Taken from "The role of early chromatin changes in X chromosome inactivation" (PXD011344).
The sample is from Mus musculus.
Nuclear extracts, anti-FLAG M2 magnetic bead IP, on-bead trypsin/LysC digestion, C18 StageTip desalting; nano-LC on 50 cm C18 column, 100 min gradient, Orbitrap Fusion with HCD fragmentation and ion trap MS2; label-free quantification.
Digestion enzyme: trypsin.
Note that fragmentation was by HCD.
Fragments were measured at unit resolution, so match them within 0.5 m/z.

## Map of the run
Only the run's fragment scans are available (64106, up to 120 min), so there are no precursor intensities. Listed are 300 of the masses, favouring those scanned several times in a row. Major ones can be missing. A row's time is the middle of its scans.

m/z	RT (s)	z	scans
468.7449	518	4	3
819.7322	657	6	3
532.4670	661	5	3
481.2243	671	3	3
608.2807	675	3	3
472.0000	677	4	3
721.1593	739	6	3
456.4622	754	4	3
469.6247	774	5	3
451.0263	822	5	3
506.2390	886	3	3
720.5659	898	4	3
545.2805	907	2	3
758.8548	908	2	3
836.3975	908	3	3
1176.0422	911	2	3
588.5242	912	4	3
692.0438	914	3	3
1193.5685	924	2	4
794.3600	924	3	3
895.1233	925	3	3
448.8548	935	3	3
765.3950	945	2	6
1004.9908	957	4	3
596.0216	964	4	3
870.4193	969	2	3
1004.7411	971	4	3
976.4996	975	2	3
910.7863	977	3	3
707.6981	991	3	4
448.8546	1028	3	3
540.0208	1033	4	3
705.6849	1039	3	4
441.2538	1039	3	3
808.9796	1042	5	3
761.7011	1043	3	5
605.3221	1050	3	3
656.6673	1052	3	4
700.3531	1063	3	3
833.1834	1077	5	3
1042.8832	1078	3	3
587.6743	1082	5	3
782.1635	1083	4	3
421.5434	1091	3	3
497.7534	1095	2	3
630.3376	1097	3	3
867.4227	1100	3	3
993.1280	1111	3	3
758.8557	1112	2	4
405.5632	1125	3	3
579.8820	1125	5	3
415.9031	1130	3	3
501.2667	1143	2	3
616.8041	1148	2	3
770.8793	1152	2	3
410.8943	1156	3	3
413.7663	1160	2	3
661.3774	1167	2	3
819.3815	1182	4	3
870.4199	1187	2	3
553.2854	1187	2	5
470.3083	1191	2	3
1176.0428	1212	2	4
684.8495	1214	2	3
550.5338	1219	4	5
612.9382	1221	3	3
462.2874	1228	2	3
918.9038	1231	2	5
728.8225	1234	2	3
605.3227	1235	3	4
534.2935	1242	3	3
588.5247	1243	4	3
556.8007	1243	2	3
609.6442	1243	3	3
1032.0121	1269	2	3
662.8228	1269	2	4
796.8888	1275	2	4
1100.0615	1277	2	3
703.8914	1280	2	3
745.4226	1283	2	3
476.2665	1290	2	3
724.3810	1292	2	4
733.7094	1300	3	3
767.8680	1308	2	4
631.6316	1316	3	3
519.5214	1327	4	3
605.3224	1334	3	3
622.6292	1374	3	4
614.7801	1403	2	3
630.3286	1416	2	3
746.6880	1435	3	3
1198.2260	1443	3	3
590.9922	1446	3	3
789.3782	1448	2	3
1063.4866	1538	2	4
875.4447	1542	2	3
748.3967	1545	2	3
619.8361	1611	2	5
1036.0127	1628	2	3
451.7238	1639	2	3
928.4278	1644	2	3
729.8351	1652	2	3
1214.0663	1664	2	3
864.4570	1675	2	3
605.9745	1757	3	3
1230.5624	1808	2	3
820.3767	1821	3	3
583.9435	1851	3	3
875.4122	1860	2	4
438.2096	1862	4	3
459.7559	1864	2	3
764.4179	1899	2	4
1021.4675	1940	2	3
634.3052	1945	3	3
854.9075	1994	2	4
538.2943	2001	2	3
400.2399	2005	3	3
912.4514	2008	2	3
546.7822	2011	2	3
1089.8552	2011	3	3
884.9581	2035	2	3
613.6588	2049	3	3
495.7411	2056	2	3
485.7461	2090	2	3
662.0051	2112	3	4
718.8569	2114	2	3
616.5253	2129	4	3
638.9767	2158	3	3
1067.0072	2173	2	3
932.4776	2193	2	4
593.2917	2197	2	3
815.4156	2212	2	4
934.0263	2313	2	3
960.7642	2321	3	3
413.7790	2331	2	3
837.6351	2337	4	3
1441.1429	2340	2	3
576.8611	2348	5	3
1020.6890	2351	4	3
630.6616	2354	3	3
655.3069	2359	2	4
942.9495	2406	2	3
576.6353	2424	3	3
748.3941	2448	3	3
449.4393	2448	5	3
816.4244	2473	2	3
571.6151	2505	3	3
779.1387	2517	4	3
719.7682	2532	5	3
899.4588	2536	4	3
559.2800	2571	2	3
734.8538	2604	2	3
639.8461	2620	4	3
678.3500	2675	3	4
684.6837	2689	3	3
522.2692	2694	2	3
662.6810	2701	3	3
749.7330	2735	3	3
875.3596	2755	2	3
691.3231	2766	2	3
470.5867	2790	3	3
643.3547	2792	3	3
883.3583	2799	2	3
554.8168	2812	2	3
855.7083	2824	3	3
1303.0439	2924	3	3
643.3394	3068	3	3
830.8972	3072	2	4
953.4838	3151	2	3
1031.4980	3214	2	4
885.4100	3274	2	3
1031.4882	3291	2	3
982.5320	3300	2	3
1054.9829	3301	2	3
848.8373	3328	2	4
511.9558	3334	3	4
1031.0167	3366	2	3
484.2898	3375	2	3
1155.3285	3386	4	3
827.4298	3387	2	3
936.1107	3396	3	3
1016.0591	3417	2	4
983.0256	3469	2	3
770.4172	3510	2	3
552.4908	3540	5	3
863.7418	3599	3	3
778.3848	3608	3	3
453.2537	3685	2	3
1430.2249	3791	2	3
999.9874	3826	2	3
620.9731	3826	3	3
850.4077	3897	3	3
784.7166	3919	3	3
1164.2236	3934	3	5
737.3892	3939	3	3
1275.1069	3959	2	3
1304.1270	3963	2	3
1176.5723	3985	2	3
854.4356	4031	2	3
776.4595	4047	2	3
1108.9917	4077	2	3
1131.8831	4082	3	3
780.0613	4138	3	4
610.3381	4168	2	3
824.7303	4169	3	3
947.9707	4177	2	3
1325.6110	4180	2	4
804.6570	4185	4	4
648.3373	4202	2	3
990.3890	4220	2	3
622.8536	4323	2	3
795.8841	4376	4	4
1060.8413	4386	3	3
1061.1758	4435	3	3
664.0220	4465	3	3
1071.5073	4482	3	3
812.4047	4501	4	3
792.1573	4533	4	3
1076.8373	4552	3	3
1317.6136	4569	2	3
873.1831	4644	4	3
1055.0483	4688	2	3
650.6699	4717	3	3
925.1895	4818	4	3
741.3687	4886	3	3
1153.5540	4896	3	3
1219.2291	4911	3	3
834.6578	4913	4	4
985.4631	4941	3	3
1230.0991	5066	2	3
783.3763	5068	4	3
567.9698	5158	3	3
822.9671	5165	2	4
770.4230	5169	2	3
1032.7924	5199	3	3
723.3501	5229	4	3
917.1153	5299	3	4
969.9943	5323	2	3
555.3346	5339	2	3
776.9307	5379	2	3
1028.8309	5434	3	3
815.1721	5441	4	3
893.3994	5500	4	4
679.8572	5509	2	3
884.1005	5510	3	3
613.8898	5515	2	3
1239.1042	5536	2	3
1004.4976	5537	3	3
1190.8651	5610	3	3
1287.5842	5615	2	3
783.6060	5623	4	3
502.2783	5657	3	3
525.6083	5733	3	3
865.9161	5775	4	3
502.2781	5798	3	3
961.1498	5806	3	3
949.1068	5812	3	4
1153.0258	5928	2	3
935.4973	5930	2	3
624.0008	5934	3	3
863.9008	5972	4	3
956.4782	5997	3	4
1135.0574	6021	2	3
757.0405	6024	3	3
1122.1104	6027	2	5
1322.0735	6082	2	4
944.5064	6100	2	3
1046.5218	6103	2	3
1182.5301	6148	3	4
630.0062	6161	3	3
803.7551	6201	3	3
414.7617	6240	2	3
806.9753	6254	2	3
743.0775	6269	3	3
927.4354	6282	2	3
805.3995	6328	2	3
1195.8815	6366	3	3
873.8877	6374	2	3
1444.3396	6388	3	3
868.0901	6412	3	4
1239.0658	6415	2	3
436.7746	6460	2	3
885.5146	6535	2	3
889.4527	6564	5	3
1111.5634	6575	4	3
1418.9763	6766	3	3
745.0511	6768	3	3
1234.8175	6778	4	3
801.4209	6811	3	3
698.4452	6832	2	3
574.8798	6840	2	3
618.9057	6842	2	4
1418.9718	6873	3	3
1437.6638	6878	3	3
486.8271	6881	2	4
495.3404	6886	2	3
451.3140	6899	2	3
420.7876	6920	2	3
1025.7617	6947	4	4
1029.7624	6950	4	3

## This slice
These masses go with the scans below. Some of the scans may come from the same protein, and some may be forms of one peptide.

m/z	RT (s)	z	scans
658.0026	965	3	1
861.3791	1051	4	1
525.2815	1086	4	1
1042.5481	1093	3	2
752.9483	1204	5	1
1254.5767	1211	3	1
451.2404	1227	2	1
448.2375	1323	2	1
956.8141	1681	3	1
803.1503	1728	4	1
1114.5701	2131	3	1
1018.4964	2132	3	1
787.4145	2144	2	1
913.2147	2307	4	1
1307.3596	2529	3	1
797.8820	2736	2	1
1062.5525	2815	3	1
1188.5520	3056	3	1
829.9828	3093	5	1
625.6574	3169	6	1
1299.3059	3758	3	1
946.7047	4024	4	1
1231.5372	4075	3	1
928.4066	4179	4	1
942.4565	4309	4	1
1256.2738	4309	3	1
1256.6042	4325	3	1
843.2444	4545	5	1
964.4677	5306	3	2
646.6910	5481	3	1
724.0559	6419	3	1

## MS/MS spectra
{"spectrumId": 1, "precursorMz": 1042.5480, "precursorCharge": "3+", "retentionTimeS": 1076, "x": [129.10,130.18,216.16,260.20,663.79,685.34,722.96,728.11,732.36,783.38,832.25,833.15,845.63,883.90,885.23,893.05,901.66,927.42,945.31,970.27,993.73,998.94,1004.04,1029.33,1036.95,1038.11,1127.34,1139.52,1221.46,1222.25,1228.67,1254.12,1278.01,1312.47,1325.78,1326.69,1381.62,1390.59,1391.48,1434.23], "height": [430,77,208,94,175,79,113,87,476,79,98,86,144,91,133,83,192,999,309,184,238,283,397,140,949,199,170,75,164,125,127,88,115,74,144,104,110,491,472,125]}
Assignments: {"1228.67": "y11", "1325.78": "y12", "663.79": "y12++", "1029.33": "y18++", "1127.34": "y20++", "1221.46": "y22++", "1278.01": "y23++", "1390.59": "y26++", "927.42": "y26+++", "998.94": "y28+++", "685.34": "b7", "832.25": "b16++", "129.10": "y1-H2O", "732.36": "b21+++ or y13++", "970.27": "y27+++ or b10", "1036.95": "prec-H2O+++", "1326.69": "y12 13C"}
Best candidate: MSKPGAISTPVKHVDDHPPKAVEEVTVEK (0.90)
Protein: Tight junction protein 1 (Tjp1, P39447)

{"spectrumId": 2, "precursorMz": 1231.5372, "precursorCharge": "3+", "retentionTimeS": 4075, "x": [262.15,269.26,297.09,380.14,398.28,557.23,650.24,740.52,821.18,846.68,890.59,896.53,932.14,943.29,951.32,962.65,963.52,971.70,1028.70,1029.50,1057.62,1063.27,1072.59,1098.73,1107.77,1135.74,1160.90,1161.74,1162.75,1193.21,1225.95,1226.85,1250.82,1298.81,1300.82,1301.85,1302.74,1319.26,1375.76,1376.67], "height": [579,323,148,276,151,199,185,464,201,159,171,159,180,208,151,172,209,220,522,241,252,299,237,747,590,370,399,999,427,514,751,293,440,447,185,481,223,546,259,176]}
Assignments: {"262.15": "y2", "740.52": "y13++", "1057.62": "y19++", "1135.74": "y20++", "1193.21": "y21++", "1250.82": "y22++", "1319.26": "y23++", "1375.76": "y24++", "297.09": "b4", "398.28": "b5", "943.29": "b10", "846.68": "b16++", "890.59": "b17++", "971.70": "b18++", "1028.70": "b19++", "1107.77": "b21++", "380.14": "b5-H2O", "1063.27": "b20-H2O++", "1098.73": "b21-H2O++", "1225.95": "prec-H2O+++"}
Best candidate: AD[Dehydrated]GATSDDLDLHDDRLSYLSAPGSEYSMYSTDSR (0.30)
Protein: Tight junction protein 1 (Tjp1, P39447), if the peptide is right

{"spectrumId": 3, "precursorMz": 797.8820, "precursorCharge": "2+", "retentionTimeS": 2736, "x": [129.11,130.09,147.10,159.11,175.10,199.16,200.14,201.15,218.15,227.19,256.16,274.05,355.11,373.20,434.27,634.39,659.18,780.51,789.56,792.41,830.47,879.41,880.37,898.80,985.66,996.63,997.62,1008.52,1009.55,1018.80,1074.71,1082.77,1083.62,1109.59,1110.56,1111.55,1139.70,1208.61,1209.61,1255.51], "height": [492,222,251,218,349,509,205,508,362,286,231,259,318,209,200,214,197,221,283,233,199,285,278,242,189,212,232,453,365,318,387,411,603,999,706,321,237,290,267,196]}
Assignments: {"147.10": "y1", "218.15": "y2", "434.27": "y4", "634.39": "y6", "879.41": "y8", "1008.52": "y9", "1109.59": "y10", "1208.61": "y11", "830.47": "b8", "129.11": "y1-H2O", "201.15": "a2", "1009.55": "y9 13C", "1110.56": "y10 13C", "1209.61": "y11 13C"}
Best candidate: IN[Deamidated]GTVTENMSLTDAK (0.95)
Protein: Tight junction protein 1 (Tjp1, P39447)

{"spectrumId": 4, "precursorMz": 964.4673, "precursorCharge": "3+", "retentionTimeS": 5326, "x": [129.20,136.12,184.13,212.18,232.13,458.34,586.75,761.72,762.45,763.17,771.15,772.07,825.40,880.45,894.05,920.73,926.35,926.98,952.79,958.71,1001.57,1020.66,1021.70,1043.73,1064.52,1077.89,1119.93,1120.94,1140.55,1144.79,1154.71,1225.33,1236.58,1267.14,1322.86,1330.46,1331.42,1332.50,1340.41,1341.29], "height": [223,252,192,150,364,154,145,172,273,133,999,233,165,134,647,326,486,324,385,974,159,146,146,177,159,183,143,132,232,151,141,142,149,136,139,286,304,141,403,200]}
Assignments: no assignments
Best candidate: none found

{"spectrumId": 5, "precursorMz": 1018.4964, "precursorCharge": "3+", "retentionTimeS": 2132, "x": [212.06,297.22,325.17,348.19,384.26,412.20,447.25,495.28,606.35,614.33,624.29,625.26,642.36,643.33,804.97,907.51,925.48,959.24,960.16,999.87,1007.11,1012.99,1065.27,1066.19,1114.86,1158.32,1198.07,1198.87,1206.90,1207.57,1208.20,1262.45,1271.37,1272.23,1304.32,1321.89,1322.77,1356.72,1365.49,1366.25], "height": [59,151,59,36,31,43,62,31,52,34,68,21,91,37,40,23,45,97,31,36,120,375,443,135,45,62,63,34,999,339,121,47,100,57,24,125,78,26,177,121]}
Assignments: {"348.19": "y3", "447.25": "y4", "959.24": "y19++", "1065.27": "y21++", "1158.32": "y23++", "1206.90": "y24++", "1271.37": "y25++", "1321.89": "y26++", "1365.49": "y27++", "212.06": "b3", "325.17": "b4", "412.20": "b5", "642.36": "b7", "925.48": "b10", "1304.32": "b27++", "495.28": "b6-H2O", "624.29": "b7-H2O", "907.51": "b10-H2O", "297.22": "a4", "384.26": "a5", "614.33": "a7", "625.26": "b7-H2O 13C", "643.33": "b7 13C"}
Best candidate: GPGLSTEPSVPDAQVSTRPSQSAGNADVNSK (0.90)
Protein: 28S rRNA (cytosine-C(5))-methyltransferase (Nop2, Q922K7)

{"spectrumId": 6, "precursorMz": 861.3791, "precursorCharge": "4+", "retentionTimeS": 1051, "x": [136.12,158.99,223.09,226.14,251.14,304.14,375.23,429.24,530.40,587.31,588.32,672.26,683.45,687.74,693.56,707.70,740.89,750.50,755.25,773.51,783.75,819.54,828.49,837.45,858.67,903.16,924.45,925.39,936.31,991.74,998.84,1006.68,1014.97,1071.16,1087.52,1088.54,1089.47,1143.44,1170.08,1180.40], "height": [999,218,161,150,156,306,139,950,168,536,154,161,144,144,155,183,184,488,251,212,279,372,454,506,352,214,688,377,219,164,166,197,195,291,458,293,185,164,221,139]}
Assignments: {"429.24": "y4", "530.40": "y5", "587.31": "y6", "750.50": "y7", "837.45": "y8", "924.45": "y9", "1087.52": "y10", "903.16": "y16++", "158.99": "b2", "755.25": "b14++", "819.54": "b15++", "1006.68": "b18++", "304.14": "b3-H2O", "136.12": "Y immonium", "588.32": "y6 13C", "925.39": "y9 13C", "1088.54": "y10 13C"}
Best candidate: ASYSSGYQSHQGQQQPYNQSQYSSYGTPQGK isolated at M+1 (0.35) / ASYSSGYQSHQGQQQPYN[Deamidated]QSQYSSYGTPQGK (0.20) / ASYSSGYQSHQGQQQPYNQ[Deamidated]SQYSSYGTPQGK (0.15) / ASYSSGYQSHQGQQQPYNQSQ[Deamidated]YSSYGTPQGK (0.10)
Protein: Interleukin enhancer-binding factor 3 (Ilf3, Q9Z1X4), if the peptide is right

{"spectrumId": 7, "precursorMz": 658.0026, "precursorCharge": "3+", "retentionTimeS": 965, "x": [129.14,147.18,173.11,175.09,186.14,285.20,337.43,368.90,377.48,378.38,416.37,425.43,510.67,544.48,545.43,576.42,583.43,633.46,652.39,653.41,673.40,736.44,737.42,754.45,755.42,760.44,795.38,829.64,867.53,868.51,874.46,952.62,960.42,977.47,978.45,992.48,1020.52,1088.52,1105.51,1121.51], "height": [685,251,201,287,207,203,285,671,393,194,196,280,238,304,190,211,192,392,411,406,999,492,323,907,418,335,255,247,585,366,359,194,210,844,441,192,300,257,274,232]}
Assignments: {"147.18": "y1", "576.42": "y5", "673.40": "y6", "337.43": "y6++", "760.44": "y7", "874.46": "y8", "977.47": "y9", "1105.51": "y10", "285.20": "b2", "754.45": "b7", "867.53": "b8", "129.14": "y1-H2O", "960.42": "y9-NH3", "1088.52": "y10-NH3", "736.44": "b7-H2O", "425.43": "b8-H2O++", "652.39": "prec-H2O+++", "755.42": "b7 13C", "868.51": "b8 13C", "978.45": "y9 13C"}
Best candidate: QRPLTASLQCNSPAQTEK (0.99)
Protein: CGG triplet repeat-binding protein 1 (Cggbp1, Q8BHG9)

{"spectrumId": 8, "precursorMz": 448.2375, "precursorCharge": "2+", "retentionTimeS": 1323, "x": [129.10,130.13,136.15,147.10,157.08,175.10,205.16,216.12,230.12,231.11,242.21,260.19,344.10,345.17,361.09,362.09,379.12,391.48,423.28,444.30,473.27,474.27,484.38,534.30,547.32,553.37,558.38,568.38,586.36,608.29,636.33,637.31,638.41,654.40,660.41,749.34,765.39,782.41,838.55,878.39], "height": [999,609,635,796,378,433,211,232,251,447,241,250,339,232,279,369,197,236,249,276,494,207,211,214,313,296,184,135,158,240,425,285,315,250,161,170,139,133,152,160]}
Assignments: {"147.10": "y1", "260.19": "y2", "423.28": "y3", "638.41": "y5", "345.17": "b3", "473.27": "b4", "636.33": "b5", "749.34": "b6", "129.10": "y1-H2O", "242.21": "y2-H2O", "534.30": "y4-NH3", "230.12": "a2", "608.29": "a5", "136.15": "Y immonium", "474.27": "b4 13C"}
Best candidate: WASQYLK (0.65)
Protein: Endoplasmic reticulum resident protein 29 (Erp29, P57759), if the peptide is right

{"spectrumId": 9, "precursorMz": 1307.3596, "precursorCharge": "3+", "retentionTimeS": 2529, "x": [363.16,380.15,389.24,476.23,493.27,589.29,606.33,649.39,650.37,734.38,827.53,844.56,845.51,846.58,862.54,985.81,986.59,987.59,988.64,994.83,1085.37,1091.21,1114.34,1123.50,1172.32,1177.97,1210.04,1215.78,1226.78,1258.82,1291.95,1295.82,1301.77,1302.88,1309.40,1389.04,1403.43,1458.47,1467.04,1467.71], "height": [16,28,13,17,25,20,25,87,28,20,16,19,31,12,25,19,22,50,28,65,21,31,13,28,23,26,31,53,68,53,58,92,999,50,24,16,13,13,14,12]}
Assignments: {"389.24": "y3", "649.39": "y5", "987.59": "y8", "1291.95": "y22++", "380.15": "b3", "493.27": "b4", "606.33": "b5", "862.54": "b7", "994.83": "b18++", "589.29": "b5-NH3", "845.51": "b7-NH3", "650.37": "y5 13C", "846.58": "b7-NH3 13C", "988.64": "y8 13C"}
Best candidate: QNHILKQPALGHPGQRPDKEPNLAYEPQLPYIEK isolated at M+1 (0.80)
Protein: Tight junction protein 1 (Tjp1, P39447), if the peptide is right

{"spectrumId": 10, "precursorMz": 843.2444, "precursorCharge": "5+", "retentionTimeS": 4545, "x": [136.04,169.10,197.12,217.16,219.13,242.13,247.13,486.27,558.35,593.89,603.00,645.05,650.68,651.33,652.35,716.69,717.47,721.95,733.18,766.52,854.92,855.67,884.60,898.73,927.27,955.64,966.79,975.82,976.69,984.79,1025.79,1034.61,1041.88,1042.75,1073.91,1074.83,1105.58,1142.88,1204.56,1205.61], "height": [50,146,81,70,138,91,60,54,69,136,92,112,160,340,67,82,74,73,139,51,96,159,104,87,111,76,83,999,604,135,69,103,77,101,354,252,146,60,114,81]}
Assignments: {"558.35": "y5", "884.60": "y8", "955.64": "y9", "733.18": "y14++", "927.27": "y18++", "975.82": "y19++", "1073.91": "y21++", "247.13": "b2", "1204.56": "b10", "603.00": "b10++", "766.52": "b13++", "984.79": "b17++", "966.79": "y19-H2O++", "1142.88": "y23-H2O++", "219.13": "a2", "854.92": "y16++ or y25-H2O+++", "898.73": "y17++ or b15++", "136.04": "Y immonium", "1205.61": "b10 13C"}
Best candidate: FVPREEGPYEVEVTYDGVPVPGSPFPLEAVAPTKPSKVK (0.90)
Protein: Filamin-A (Flna, Q8BTM8)

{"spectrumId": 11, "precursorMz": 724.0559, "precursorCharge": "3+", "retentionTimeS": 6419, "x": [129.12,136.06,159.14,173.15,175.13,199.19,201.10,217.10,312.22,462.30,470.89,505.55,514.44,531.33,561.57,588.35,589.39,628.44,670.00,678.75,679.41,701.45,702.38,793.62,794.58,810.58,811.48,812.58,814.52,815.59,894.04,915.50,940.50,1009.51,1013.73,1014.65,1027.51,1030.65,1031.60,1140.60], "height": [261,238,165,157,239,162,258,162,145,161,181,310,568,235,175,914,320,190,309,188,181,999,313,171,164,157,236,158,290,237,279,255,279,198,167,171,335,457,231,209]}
Assignments: {"175.13": "y1", "531.33": "y4", "588.35": "y5", "701.45": "y6", "814.52": "y7", "915.50": "y8", "1030.65": "y9", "811.48": "b7", "940.50": "b8", "470.89": "b8++", "1027.51": "b9", "514.44": "b9++", "1140.60": "b10", "628.44": "b11++", "678.75": "b12++", "1009.51": "b9-H2O", "505.55": "b9-H2O++", "670.00": "b12-H2O++", "589.39": "y5 13C", "702.38": "y6 13C", "812.58": "b7 13C", "1031.60": "y9 13C"}
Best candidate: ANLRDLQESIDTLIGNLER (0.99)
Protein: Synapse defective 1, Rho GTPase, homolog 2 (C. elegans) (Syde2, E9PUP1)

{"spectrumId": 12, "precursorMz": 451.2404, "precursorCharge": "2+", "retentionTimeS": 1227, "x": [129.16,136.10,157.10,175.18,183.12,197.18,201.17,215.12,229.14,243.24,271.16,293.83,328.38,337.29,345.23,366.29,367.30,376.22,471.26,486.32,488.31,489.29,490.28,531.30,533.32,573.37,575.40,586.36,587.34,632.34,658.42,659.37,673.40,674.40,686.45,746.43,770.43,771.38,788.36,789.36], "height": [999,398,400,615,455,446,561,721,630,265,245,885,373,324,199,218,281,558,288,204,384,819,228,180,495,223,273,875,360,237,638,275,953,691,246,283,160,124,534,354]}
Assignments: {"175.18": "y1", "376.22": "y3", "489.29": "y4", "586.36": "y5", "293.83": "y5++", "673.40": "y6", "337.29": "y6++", "788.36": "y7", "229.14": "b2", "157.10": "y1-H2O", "271.16": "y2-H2O", "471.26": "y4-H2O", "770.43": "y7-H2O", "201.17": "a2", "490.28": "y4 13C", "587.34": "y5 13C"}
Best candidate: LDSPLSNR (0.99)
Protein: Synapse defective 1, Rho GTPase, homolog 2 (C. elegans) (Syde2, E9PUP1)

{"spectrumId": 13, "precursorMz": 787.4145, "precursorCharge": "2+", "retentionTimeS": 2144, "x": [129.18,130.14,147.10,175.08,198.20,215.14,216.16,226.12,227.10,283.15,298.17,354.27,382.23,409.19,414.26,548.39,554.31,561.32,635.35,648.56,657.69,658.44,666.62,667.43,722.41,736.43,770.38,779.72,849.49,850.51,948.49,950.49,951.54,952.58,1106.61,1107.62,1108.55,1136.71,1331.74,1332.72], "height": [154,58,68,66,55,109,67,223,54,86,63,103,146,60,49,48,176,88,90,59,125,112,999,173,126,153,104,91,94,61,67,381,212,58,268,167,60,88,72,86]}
Assignments: {"175.08": "y1", "548.39": "y5", "635.35": "y6", "736.43": "y7", "849.49": "y8", "950.49": "y9", "1106.61": "y11", "1331.74": "y13", "666.62": "y13++", "226.12": "b2-NH3", "215.14": "a2", "850.51": "y8 13C", "951.54": "y9 13C", "1107.62": "y11 13C"}
Best candidate: EIPQGVTLTSGNTTR (0.99)
Protein: Synapse defective 1, Rho GTPase, homolog 2 (C. elegans) (Syde2, E9PUP1)

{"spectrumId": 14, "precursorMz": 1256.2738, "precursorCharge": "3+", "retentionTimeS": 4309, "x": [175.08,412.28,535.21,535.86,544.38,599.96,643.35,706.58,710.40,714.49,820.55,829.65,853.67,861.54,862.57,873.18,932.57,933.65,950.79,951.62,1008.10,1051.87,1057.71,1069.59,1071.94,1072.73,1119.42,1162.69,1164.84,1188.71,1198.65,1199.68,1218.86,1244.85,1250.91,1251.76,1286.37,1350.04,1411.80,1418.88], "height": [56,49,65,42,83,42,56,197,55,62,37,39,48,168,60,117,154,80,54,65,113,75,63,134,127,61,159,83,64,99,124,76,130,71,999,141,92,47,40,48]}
Assignments: {"175.08": "y1", "544.38": "y4", "643.35": "y5", "714.49": "y6", "861.54": "y7", "932.57": "y8", "1069.59": "y9", "1198.65": "y10", "599.96": "y10++", "1411.80": "y12", "706.58": "y12++", "829.65": "y14++", "873.18": "y15++", "1008.10": "y18++", "1286.37": "y23++", "1119.42": "y30+++", "1162.69": "y31+++", "412.28": "b5", "710.40": "b8", "862.57": "y7 13C", "933.65": "y8 13C", "1199.68": "y10 13C"}
Best candidate: GGPAEGQLQENDRVAMVNGVSMDNVEHAFAVQQLR (0.99)
Protein: Tight junction protein 1 (Tjp1, P39447)

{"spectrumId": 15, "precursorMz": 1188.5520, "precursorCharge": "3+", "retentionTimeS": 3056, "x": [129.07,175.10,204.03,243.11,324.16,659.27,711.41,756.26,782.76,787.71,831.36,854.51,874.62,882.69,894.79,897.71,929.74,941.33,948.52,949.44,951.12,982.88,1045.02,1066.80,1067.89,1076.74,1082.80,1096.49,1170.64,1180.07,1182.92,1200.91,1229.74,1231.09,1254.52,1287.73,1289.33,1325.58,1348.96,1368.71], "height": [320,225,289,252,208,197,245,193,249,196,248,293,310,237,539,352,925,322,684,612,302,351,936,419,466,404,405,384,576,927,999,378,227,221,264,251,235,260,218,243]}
Assignments: no assignments
Best candidate: unidentified

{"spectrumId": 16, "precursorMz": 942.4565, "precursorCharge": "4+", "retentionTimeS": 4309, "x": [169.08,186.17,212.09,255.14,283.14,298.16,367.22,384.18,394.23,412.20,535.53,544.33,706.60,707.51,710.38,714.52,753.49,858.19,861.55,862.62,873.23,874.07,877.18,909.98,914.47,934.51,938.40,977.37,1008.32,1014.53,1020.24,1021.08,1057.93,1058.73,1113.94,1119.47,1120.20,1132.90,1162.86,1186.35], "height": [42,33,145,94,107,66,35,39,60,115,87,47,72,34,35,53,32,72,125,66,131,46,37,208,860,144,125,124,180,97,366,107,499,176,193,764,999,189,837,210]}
The same neutral mass as scan 14, at another charge and at about the same time. Recurring here: scan 14's b8, y4, y6, y7, y12++, y15++, y18++ and y30+++.
Assignments: {"544.33": "y4", "714.52": "y6", "861.55": "y7", "535.53": "y9++", "706.60": "y12++", "873.23": "y15++", "1008.32": "y18++", "977.37": "y26+++", "1020.24": "y27+++", "1119.47": "y30+++", "1186.35": "y32+++", "212.09": "b3", "283.14": "b4", "412.20": "b5", "710.38": "b8", "877.18": "b17++", "914.47": "y8-H2O", "394.23": "b5-H2O", "255.14": "a4", "384.18": "a5", "1057.93": "y19++ or y28+++", "938.40": "prec-H2O++++", "862.62": "y7 13C"}
Best candidate: GGPAEGQLQENDRVAMVNGVSMDNVEHAFAVQQLR (0.90)
Protein: Tight junction protein 1 (Tjp1, P39447)

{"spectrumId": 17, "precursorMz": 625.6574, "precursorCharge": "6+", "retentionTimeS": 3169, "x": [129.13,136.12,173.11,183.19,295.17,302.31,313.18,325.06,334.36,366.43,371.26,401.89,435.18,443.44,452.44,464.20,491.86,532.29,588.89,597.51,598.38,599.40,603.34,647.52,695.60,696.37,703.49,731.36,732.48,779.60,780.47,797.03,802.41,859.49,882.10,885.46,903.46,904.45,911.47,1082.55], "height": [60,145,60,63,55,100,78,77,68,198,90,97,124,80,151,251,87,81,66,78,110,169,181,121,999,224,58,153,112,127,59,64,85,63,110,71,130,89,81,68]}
Assignments: {"371.26": "y3", "1082.55": "y10", "695.60": "y13++", "779.60": "y15++", "435.18": "b3", "532.29": "b4", "603.34": "b5", "731.36": "b6", "366.43": "b6++", "802.41": "b7", "401.89": "b7++", "903.46": "b8", "452.44": "b8++", "885.46": "b8-H2O", "136.12": "Y immonium", "904.45": "b8 13C"}
Best candidate: RYDPAQATPPPPPLPSQYSQPAPPLSSSSLHIHSK (0.90)
Protein: Tight junction protein 1 (Tjp1, P39447)

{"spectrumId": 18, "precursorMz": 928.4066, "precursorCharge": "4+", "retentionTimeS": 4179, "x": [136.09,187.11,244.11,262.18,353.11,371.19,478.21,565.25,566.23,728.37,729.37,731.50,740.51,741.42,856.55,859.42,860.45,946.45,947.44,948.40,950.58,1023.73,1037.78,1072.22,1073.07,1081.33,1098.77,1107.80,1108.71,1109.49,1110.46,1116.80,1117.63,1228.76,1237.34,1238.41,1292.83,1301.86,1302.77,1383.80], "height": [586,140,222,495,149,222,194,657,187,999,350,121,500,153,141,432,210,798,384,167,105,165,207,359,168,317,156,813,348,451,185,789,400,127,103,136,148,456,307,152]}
Assignments: {"262.18": "y2", "478.21": "y4", "565.25": "y5", "728.37": "y6", "859.42": "y7", "946.45": "y8", "1109.49": "y9", "1238.41": "y10", "740.51": "y13++", "187.11": "b2", "244.11": "b3", "1037.78": "b19++", "1081.33": "b20++", "1116.80": "b21++", "1237.34": "b24++", "1301.86": "b25++", "1072.22": "b20-H2O++", "1292.83": "b25-H2O++", "136.09": "Y immonium", "566.23": "y5 13C", "729.37": "y6 13C", "860.45": "y7 13C", "947.44": "y8 13C", "1110.46": "y9 13C"}
Best candidate: ADGATSDDLDLHDDRLSYLSAPGSEYSMYSTDSR (0.90)
Protein: Tight junction protein 1 (Tjp1, P39447)

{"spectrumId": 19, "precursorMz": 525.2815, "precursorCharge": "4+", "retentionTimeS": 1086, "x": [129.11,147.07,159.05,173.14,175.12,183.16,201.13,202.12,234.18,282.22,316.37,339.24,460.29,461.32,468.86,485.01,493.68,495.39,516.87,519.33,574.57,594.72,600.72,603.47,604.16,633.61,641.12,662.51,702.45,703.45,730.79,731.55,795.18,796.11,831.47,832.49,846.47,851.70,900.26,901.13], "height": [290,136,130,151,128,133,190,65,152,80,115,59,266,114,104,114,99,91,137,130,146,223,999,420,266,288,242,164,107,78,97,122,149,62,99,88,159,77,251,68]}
Assignments: {"147.07": "y1", "234.18": "y2", "460.29": "y4", "831.47": "y8", "730.79": "y14++", "795.18": "y15++", "851.70": "y16++", "900.26": "y17++", "600.72": "y17+++", "633.61": "y18+++", "201.13": "b2", "129.11": "y1-H2O", "183.16": "b2-H2O", "282.22": "b3-H2O", "173.14": "a2", "461.32": "y4 13C"}
Best candidate: LSVPLKADGKEEGVSQPESK (0.99)
Protein: AT-rich interactive domain-containing protein 1B (Arid1b, E9Q4N7)

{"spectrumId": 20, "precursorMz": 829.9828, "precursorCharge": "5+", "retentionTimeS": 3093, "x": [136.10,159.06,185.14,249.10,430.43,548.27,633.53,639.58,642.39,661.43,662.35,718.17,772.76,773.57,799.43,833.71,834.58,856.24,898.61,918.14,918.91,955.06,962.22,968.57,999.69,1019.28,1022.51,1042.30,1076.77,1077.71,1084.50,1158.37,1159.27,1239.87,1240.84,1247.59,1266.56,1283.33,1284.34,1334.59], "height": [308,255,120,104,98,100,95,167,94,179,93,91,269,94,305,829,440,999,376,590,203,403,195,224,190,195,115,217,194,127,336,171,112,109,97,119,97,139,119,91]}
Assignments: {"639.58": "y10++", "833.71": "y13++", "1019.28": "y16++", "1076.77": "y17++", "718.17": "y17+++", "1158.37": "y18++", "772.76": "y18+++", "1239.87": "y19++", "1283.33": "y20++", "918.14": "y21+++", "548.27": "b4", "661.43": "b5", "430.43": "b7++", "1022.51": "b8", "1266.56": "b10", "249.10": "a2", "136.10": "Y immonium", "159.06": "W immonium", "662.35": "b5 13C"}
Best candidate: FEDRIPTYEDQWSYYDDKQPYQPRPFENQHPR isolated at M+1 (0.55) / FEDRIPTYEDQWSYYDDKQPYQPRPFEN[Deamidated]QHPR (0.05) / FEDRIPTYEDQWSYYDDKQPYQ[Deamidated]PRPFENQHPR (0.05) / FEDRIPTYEDQWSYYDDKQPYQPRPFENQ[Deamidated]HPR (0.05)
Protein: Tight junction protein 1 (Tjp1, P39447), if the peptide is right

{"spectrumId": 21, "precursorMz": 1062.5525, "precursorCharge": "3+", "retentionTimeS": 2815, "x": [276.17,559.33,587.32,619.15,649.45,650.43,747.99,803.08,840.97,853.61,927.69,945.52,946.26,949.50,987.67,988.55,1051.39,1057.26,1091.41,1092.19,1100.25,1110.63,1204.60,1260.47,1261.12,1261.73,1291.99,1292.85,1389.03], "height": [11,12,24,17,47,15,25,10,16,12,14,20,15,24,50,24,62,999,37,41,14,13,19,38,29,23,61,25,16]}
Assignments: {"276.17": "y2", "649.45": "y5", "1291.99": "y22++", "1261.73": "y10-H2O", "587.32": "b6-NH3", "650.43": "y5 13C"}
Best candidate: QPALGHPGQRPDKEPNLAYEPQLPYIEK (0.60)
Protein: Tight junction protein 1 (Tjp1, P39447), if the peptide is right

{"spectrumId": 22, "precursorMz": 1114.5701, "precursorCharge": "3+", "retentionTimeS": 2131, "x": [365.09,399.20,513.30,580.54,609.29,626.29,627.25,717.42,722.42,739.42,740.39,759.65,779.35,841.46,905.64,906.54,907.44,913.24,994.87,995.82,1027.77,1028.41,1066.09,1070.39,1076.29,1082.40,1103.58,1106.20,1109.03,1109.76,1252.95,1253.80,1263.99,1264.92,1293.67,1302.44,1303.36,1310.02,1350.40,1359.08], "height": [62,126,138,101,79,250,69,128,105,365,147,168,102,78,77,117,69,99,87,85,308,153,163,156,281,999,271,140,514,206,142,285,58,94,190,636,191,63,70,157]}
Assignments: {"717.42": "y6", "905.64": "y8", "1103.58": "y10", "913.24": "y16++", "1253.80": "y22++", "1302.44": "y23++", "1359.08": "y24++", "1027.77": "y27+++", "399.20": "b3", "513.30": "b4", "626.29": "b5", "739.42": "b6", "759.65": "b13++", "1310.02": "y24-H3PO4++", "722.42": "b6-NH3", "1263.99": "b23-H3PO4++", "906.54": "b8-NH3 or y24+++", "1082.40": "prec-H3PO4+++", "627.25": "b5 13C", "740.39": "b6 13C"}
Best candidate: FNHNLLPSETVHKPELS[Phospho]SKTPTSPKTLMK (0.20) / FNHNLLPSETVHKPELSSKTPTS[Phospho]PKTLMK (0.20) / FNHNLLPSETVHKPELSS[Phospho]KTPTSPKTLMK (0.15) / FNHNLLPS[Phospho]ETVHKPELSSKTPTSPKTLMK (0.10)
Too few site-determining ions to place the modification firmly.
Protein: Tight junction protein 1 (Tjp1, P39447), if the peptide is right

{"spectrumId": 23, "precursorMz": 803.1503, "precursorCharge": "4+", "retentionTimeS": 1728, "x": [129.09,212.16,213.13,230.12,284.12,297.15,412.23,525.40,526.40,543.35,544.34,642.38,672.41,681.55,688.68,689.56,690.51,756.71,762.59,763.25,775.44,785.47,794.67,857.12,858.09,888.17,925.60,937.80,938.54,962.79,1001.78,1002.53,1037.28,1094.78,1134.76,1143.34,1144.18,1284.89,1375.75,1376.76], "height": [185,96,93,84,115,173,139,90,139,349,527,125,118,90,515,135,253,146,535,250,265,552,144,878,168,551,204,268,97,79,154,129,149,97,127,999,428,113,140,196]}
Compared with scan 5, this peptide measures about 156.10 Da heavier. The peaks in common include scan 5's b3, b5, b7 and b10. Shifted by that mass, divided by the ion's charge: that scan's y19++ to 1037.28 (y20++ here), y21++ to 1143.34 (y22++ here), y24++ to 1284.89 (y25++ here).
Assignments: {"888.17": "y17++", "937.80": "y18++", "1001.78": "y19++", "1037.28": "y20++", "1094.78": "y21++", "1143.34": "y22++", "1284.89": "y25++", "857.12": "y25+++", "962.79": "y28+++", "212.16": "b3", "412.23": "b5", "642.38": "b7", "925.60": "b10", "297.15": "a4"}
Best candidate: GPGLSTEPSVPDAQVSTRPSQSAGNADVNSKR (0.90)
Protein: 28S rRNA (cytosine-C(5))-methyltransferase (Nop2, Q922K7)

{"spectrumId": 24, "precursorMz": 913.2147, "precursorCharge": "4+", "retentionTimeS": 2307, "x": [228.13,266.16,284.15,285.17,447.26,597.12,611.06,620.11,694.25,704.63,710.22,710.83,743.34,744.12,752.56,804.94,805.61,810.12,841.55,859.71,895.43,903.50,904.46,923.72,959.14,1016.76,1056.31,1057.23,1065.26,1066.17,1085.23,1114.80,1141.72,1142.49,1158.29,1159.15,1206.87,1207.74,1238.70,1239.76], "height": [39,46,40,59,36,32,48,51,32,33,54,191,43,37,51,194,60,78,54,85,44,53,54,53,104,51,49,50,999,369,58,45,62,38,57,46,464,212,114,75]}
Against scan 5, the neutral mass is about 596.36 Da heavier. The peaks in common include scan 5's y4, y19++, y21++, y23++ and y24++. Shifted by that mass: that scan's b7 to 1238.70 (b13 here).
Assignments: {"447.26": "y4", "859.71": "y17++", "923.72": "y18++", "959.14": "y19++", "1065.26": "y21++", "710.83": "y21+++", "1114.80": "y22++", "1158.29": "y23++", "1206.87": "y24++", "804.94": "y24+++", "1141.72": "y35+++", "228.13": "b2", "285.17": "b3", "1238.70": "b13", "1239.76": "b13 13C"}
Best candidate: LNGIAKGPGLSTEPSVPDAQVSTRPSQSAGNADVNSK (0.90)
Protein: 28S rRNA (cytosine-C(5))-methyltransferase (Nop2, Q922K7)

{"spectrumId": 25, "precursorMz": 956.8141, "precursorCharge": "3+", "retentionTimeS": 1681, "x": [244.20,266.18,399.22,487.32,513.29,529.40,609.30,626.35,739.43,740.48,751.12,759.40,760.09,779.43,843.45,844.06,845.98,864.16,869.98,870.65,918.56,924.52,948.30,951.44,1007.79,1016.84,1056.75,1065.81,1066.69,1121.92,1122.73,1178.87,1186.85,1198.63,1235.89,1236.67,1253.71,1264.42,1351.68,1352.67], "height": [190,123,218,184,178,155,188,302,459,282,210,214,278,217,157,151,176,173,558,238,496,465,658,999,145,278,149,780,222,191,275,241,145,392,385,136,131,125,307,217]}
Assignments: {"244.20": "y2", "529.40": "y5", "1351.68": "y12", "1065.81": "y19++", "1178.87": "y21++", "1235.89": "y22++", "869.98": "y23+++", "399.22": "b3", "513.29": "b4", "626.35": "b5", "739.43": "b6", "759.40": "b13++", "1253.71": "y12-H3PO4", "1056.75": "y19-H2O++", "1186.85": "y22-H3PO4++", "609.30": "b5-NH3", "1264.42": "b23-H3PO4++", "843.45": "b23-H3PO4+++", "1016.84": "y19-H3PO4++ or y18++", "1121.92": "b20-H3PO4++ or y20++", "924.52": "prec-H3PO4+++", "1352.67": "y12 13C"}
Best candidate: FNHNLLPSETVHKPELSSKT[Phospho]PTSPK (0.40) / FNHNLLPSETVHKPELSSKTPTS[Phospho]PK (0.20) / FNHNLLPSETVHKPELSS[Phospho]KTPTSPK (0.15) / FNHNLLPSETVHKPELS[Phospho]SKTPTSPK (0.15)
Too few site-determining ions to place the modification firmly.
Protein: Tight junction protein 1 (Tjp1, P39447)

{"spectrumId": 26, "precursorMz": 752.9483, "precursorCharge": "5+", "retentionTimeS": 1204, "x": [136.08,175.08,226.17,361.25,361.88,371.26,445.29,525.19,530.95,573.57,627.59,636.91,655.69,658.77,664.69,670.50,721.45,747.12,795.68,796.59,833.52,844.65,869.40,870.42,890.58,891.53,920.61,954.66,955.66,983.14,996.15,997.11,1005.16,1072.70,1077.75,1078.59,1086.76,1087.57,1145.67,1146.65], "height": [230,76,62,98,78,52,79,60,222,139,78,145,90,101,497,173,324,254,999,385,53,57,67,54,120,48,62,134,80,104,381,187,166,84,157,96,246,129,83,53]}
Assignments: {"721.45": "y6", "361.25": "y6++", "920.61": "y8", "1145.67": "y10", "573.57": "y10++", "747.12": "y13++", "795.68": "y14++", "833.52": "b15++", "890.58": "b16++", "636.91": "b17+++", "1005.16": "b18++", "670.50": "b18+++", "1086.76": "b19++", "996.15": "b18-H2O++", "1077.75": "b19-H2O++", "954.66": "b17++ or y25+++", "136.08": "Y immonium", "1146.65": "y10 13C"}
Best candidate: SSEPVREDSSGMHHENQTYPPYSPQAQPQAIHR (0.90)
Protein: Tight junction protein 1 (Tjp1, P39447)

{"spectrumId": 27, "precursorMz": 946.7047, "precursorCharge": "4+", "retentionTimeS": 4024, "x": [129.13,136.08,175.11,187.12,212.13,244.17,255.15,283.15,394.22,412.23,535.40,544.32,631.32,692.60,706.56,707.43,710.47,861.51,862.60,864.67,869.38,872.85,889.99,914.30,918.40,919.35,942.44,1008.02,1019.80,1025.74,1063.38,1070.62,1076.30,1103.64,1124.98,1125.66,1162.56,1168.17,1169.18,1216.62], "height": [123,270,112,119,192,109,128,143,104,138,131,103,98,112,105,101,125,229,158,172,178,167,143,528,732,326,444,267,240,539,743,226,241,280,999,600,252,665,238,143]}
Assignments: {"175.11": "y1", "544.32": "y4", "861.51": "y7", "535.40": "y9++", "706.56": "y12++", "872.85": "y15++", "1008.02": "y18++", "1124.98": "y30+++", "212.13": "b3", "283.15": "b4", "412.23": "b5", "710.47": "b8", "394.22": "b5-H2O", "255.15": "a4", "862.60": "y7 13C"}
Best candidate: GGPAEGQLQENDRVAM[Oxidation]VNGVSMDNVEHAFAVQQLR isolated at M+1 (0.75) / GGPAEGQLQENDRVAM[Oxidation]VN[Deamidated]GVSMDNVEHAFAVQQLR (0.10)
Deamidation and a 13C precursor both add about 1 Da.
Protein: Tight junction protein 1 (Tjp1, P39447)

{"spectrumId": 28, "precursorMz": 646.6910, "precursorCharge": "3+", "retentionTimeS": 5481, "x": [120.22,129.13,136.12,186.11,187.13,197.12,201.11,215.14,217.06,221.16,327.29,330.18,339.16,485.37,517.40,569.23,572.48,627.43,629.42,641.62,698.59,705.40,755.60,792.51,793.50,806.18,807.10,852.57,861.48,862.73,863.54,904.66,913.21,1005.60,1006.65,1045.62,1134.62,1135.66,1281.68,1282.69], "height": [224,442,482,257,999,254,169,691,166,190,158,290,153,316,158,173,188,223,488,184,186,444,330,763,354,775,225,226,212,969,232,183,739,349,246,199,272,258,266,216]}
Assignments: {"485.37": "y4", "572.48": "y5", "629.42": "y6", "792.51": "y7", "1005.60": "y9", "1134.62": "y10", "1281.68": "y11", "641.62": "y11++", "755.60": "y13++", "806.18": "y14++", "862.73": "y15++", "913.21": "y16++", "215.14": "b2", "129.13": "y1-H2O", "197.12": "b2-H2O", "187.13": "a2", "120.22": "F immonium", "136.12": "Y immonium", "793.50": "y7 13C", "1006.65": "y9 13C", "1282.69": "y11 13C"}
Best candidate: ITLTDLFENVYGSPLKK (0.99)
Protein: Synapse defective 1, Rho GTPase, homolog 2 (C. elegans) (Syde2, E9PUP1)

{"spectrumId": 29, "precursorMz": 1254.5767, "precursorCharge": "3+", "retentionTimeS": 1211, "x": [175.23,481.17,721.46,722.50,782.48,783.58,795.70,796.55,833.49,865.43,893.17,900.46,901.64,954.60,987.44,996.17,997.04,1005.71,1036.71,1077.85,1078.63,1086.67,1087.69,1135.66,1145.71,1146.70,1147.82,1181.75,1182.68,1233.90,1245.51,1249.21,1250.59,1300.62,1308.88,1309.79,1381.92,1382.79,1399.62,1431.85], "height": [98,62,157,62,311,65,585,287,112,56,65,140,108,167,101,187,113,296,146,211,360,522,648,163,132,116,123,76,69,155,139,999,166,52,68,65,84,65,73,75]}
Assignments: {"721.46": "y6", "1145.71": "y10", "795.70": "y14++", "1181.75": "y20++", "1250.59": "y21++", "900.46": "b8", "987.44": "b9", "1399.62": "b13", "833.49": "b15++", "1086.67": "b19++", "1308.88": "b23++", "1245.51": "b12-NH3", "996.17": "b18-H2O++", "175.23": "y1 or b2", "782.48": "y20-H2O+++ or y20-NH3+++", "954.60": "b17++ or y25+++", "1077.85": "b19-H2O++ or b19-NH3++", "722.50": "y6 13C", "1146.70": "y10 13C"}
Best candidate: SSEPVREDSSGMHHENQTYPPYSPQAQPQAIHR isolated at M+1 (0.35) / SSEPVREDSSGMHHENQ[Deamidated]TYPPYSPQAQPQAIHR (0.25) / SSEPVREDSSGMHHEN[Deamidated]QTYPPYSPQAQPQAIHR (0.15) / SSEPVREDSSGMHHENQTYPPYSPQ[Deamidated]AQPQAIHR (0.05)
Protein: Tight junction protein 1 (Tjp1, P39447), if the peptide is right

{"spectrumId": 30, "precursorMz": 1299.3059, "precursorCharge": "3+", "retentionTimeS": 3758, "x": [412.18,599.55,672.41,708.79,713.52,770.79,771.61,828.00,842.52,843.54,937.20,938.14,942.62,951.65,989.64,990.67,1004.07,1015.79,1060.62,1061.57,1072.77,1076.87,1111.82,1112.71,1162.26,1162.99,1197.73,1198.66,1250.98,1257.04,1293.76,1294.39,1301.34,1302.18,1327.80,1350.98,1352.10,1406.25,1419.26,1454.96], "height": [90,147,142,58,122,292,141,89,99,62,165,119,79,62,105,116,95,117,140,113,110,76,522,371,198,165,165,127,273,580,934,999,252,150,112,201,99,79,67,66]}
Assignments: {"672.41": "y5", "842.52": "y7", "989.64": "y8", "1060.62": "y9", "1197.73": "y10", "599.55": "y10++", "713.52": "y12++", "937.20": "y16++", "1162.26": "y31+++", "412.18": "b5", "843.54": "y7 13C", "1061.57": "y9 13C", "1198.66": "y10 13C"}
Best candidate: GGPAEGQLQENDRVAMVNGVSMDNVEHAFAVQQLRK isolated at M+1 (0.65) / GGPAEGQLQENDRVAMVNGVSMDN[Deamidated]VEHAFAVQQLRK (0.10) / GGPAEGQLQENDRVAMVN[Deamidated]GVSMDNVEHAFAVQQLRK (0.10)
Protein: Tight junction protein 1 (Tjp1, P39447)

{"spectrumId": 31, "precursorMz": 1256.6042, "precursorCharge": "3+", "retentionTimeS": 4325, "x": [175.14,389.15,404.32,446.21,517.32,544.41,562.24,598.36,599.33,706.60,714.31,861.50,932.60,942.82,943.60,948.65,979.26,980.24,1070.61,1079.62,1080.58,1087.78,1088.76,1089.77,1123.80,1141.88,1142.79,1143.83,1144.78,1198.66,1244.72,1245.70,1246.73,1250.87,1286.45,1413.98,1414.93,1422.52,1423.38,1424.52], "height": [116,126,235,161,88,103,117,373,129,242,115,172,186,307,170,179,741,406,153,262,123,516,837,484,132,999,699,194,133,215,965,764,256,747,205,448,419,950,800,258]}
Assignments: {"175.14": "y1", "544.41": "y4", "714.31": "y6", "861.50": "y7", "932.60": "y8", "1198.66": "y10", "706.60": "y12++", "1286.45": "y23++", "598.36": "b7", "1250.87": "prec-H2O+++", "599.33": "b7 13C"}
Best candidate: GGPAEGQ[Deamidated]LQENDRVAMVNGVSMDNVEHAFAVQQLR (0.35) / GGPAEGQLQENDRVAMVN[Deamidated]GVSMDNVEHAFAVQQLR (0.20) / GGPAEGQLQENDRVAMVNGVSMDNVEHAFAVQQLR isolated at M+1 (0.05)
Protein: Tight junction protein 1 (Tjp1, P39447), if the peptide is right

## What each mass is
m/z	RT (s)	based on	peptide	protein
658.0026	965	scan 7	QRPLTASLQCNSPAQTEK	Cggbp1
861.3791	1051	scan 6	ASYSSGYQSHQGQQQPYNQSQYSSYGTPQGK isolated at M+1 (only a guess)	Ilf3, if the peptide is right
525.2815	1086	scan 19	LSVPLKADGKEEGVSQPESK	Arid1b
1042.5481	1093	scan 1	MSKPGAISTPVKHVDDHPPKAVEEVTVEK	Tjp1
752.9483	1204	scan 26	SSEPVREDSSGMHHENQTYPPYSPQAQPQAIHR	Tjp1
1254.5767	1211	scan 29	SSEPVREDSSGMHHENQTYPPYSPQAQPQAIHR isolated at M+1 (only a guess)	Tjp1, if the peptide is right
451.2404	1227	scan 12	LDSPLSNR	Syde2
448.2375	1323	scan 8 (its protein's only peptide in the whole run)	WASQYLK (uncertain)	Erp29, if the peptide is right (rests on one peptide)
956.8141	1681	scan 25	FNHNLLPSETVHKPELSSKT[Phospho]PTSPK (site uncertain)	Tjp1
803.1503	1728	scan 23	GPGLSTEPSVPDAQVSTRPSQSAGNADVNSKR	Nop2
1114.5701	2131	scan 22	FNHNLLPSETVHKPELS[Phospho]SKTPTSPKTLMK (only a guess)	Tjp1, if the peptide is right
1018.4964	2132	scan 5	GPGLSTEPSVPDAQVSTRPSQSAGNADVNSK	Nop2
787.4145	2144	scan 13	EIPQGVTLTSGNTTR	Syde2
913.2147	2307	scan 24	LNGIAKGPGLSTEPSVPDAQVSTRPSQSAGNADVNSK	Nop2
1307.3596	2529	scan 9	QNHILKQPALGHPGQRPDKEPNLAYEPQLPYIEK isolated at M+1 (uncertain)	Tjp1, if the peptide is right
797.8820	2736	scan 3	IN[Deamidated]GTVTENMSLTDAK	Tjp1
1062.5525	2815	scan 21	QPALGHPGQRPDKEPNLAYEPQLPYIEK (uncertain)	Tjp1, if the peptide is right
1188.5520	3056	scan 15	unknown	-
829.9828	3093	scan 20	FEDRIPTYEDQWSYYDDKQPYQPRPFENQHPR isolated at M+1 (uncertain)	Tjp1, if the peptide is right
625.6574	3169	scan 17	RYDPAQATPPPPPLPSQYSQPAPPLSSSSLHIHSK	Tjp1
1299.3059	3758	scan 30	GGPAEGQLQENDRVAMVNGVSMDNVEHAFAVQQLRK isolated at M+1 (modification uncertain)	Tjp1
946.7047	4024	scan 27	GGPAEGQLQENDRVAM[Oxidation]VNGVSMDNVEHAFAVQQLR isolated at M+1 (uncertain)	Tjp1
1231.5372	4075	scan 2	AD[Dehydrated]GATSDDLDLHDDRLSYLSAPGSEYSMYSTDSR (only a guess)	Tjp1, if the peptide is right
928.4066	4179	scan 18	ADGATSDDLDLHDDRLSYLSAPGSEYSMYSTDSR	Tjp1
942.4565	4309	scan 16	GGPAEGQLQENDRVAMVNGVSMDNVEHAFAVQQLR	Tjp1
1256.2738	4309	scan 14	GGPAEGQLQENDRVAMVNGVSMDNVEHAFAVQQLR	Tjp1
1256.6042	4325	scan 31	GGPAEGQ[Deamidated]LQENDRVAMVNGVSMDNVEHAFAVQQLR (only a guess)	Tjp1, if the peptide is right
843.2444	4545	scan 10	FVPREEGPYEVEVTYDGVPVPGSPFPLEAVAPTKPSKVK	Flna
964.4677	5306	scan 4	unknown	-
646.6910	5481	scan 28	ITLTDLFENVYGSPLKK	Syde2
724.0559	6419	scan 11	ANLRDLQESIDTLIGNLER	Syde2

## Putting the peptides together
- Scans 1, 3, 14, 16, 17, 18, 25, 26, 27 and 30: 8 peptides of Tight junction protein 1 (Tjp1, P39447). These scans cover residues 62-97, 232-246, 346-374, 805-838, 877-909, 1416-1450 and 1545-1569 of its 1745 residues. Scans 2, 9, 20, 21, 22, 29 and 31 may belong here too.
- Scans 5, 23 and 24: 3 peptides of 28S rRNA (cytosine-C(5))-methyltransferase (Nop2, Q922K7). These scans cover residues 635-672 of its 793 residues.
- Scans 11, 12, 13 and 28: 4 peptides of Synapse defective 1, Rho GTPase, homolog 2 (C. elegans) (Syde2, E9PUP1). These scans cover residues 387-403, 693-707, 1201-1208 and 1285-1303 of its 1314 residues.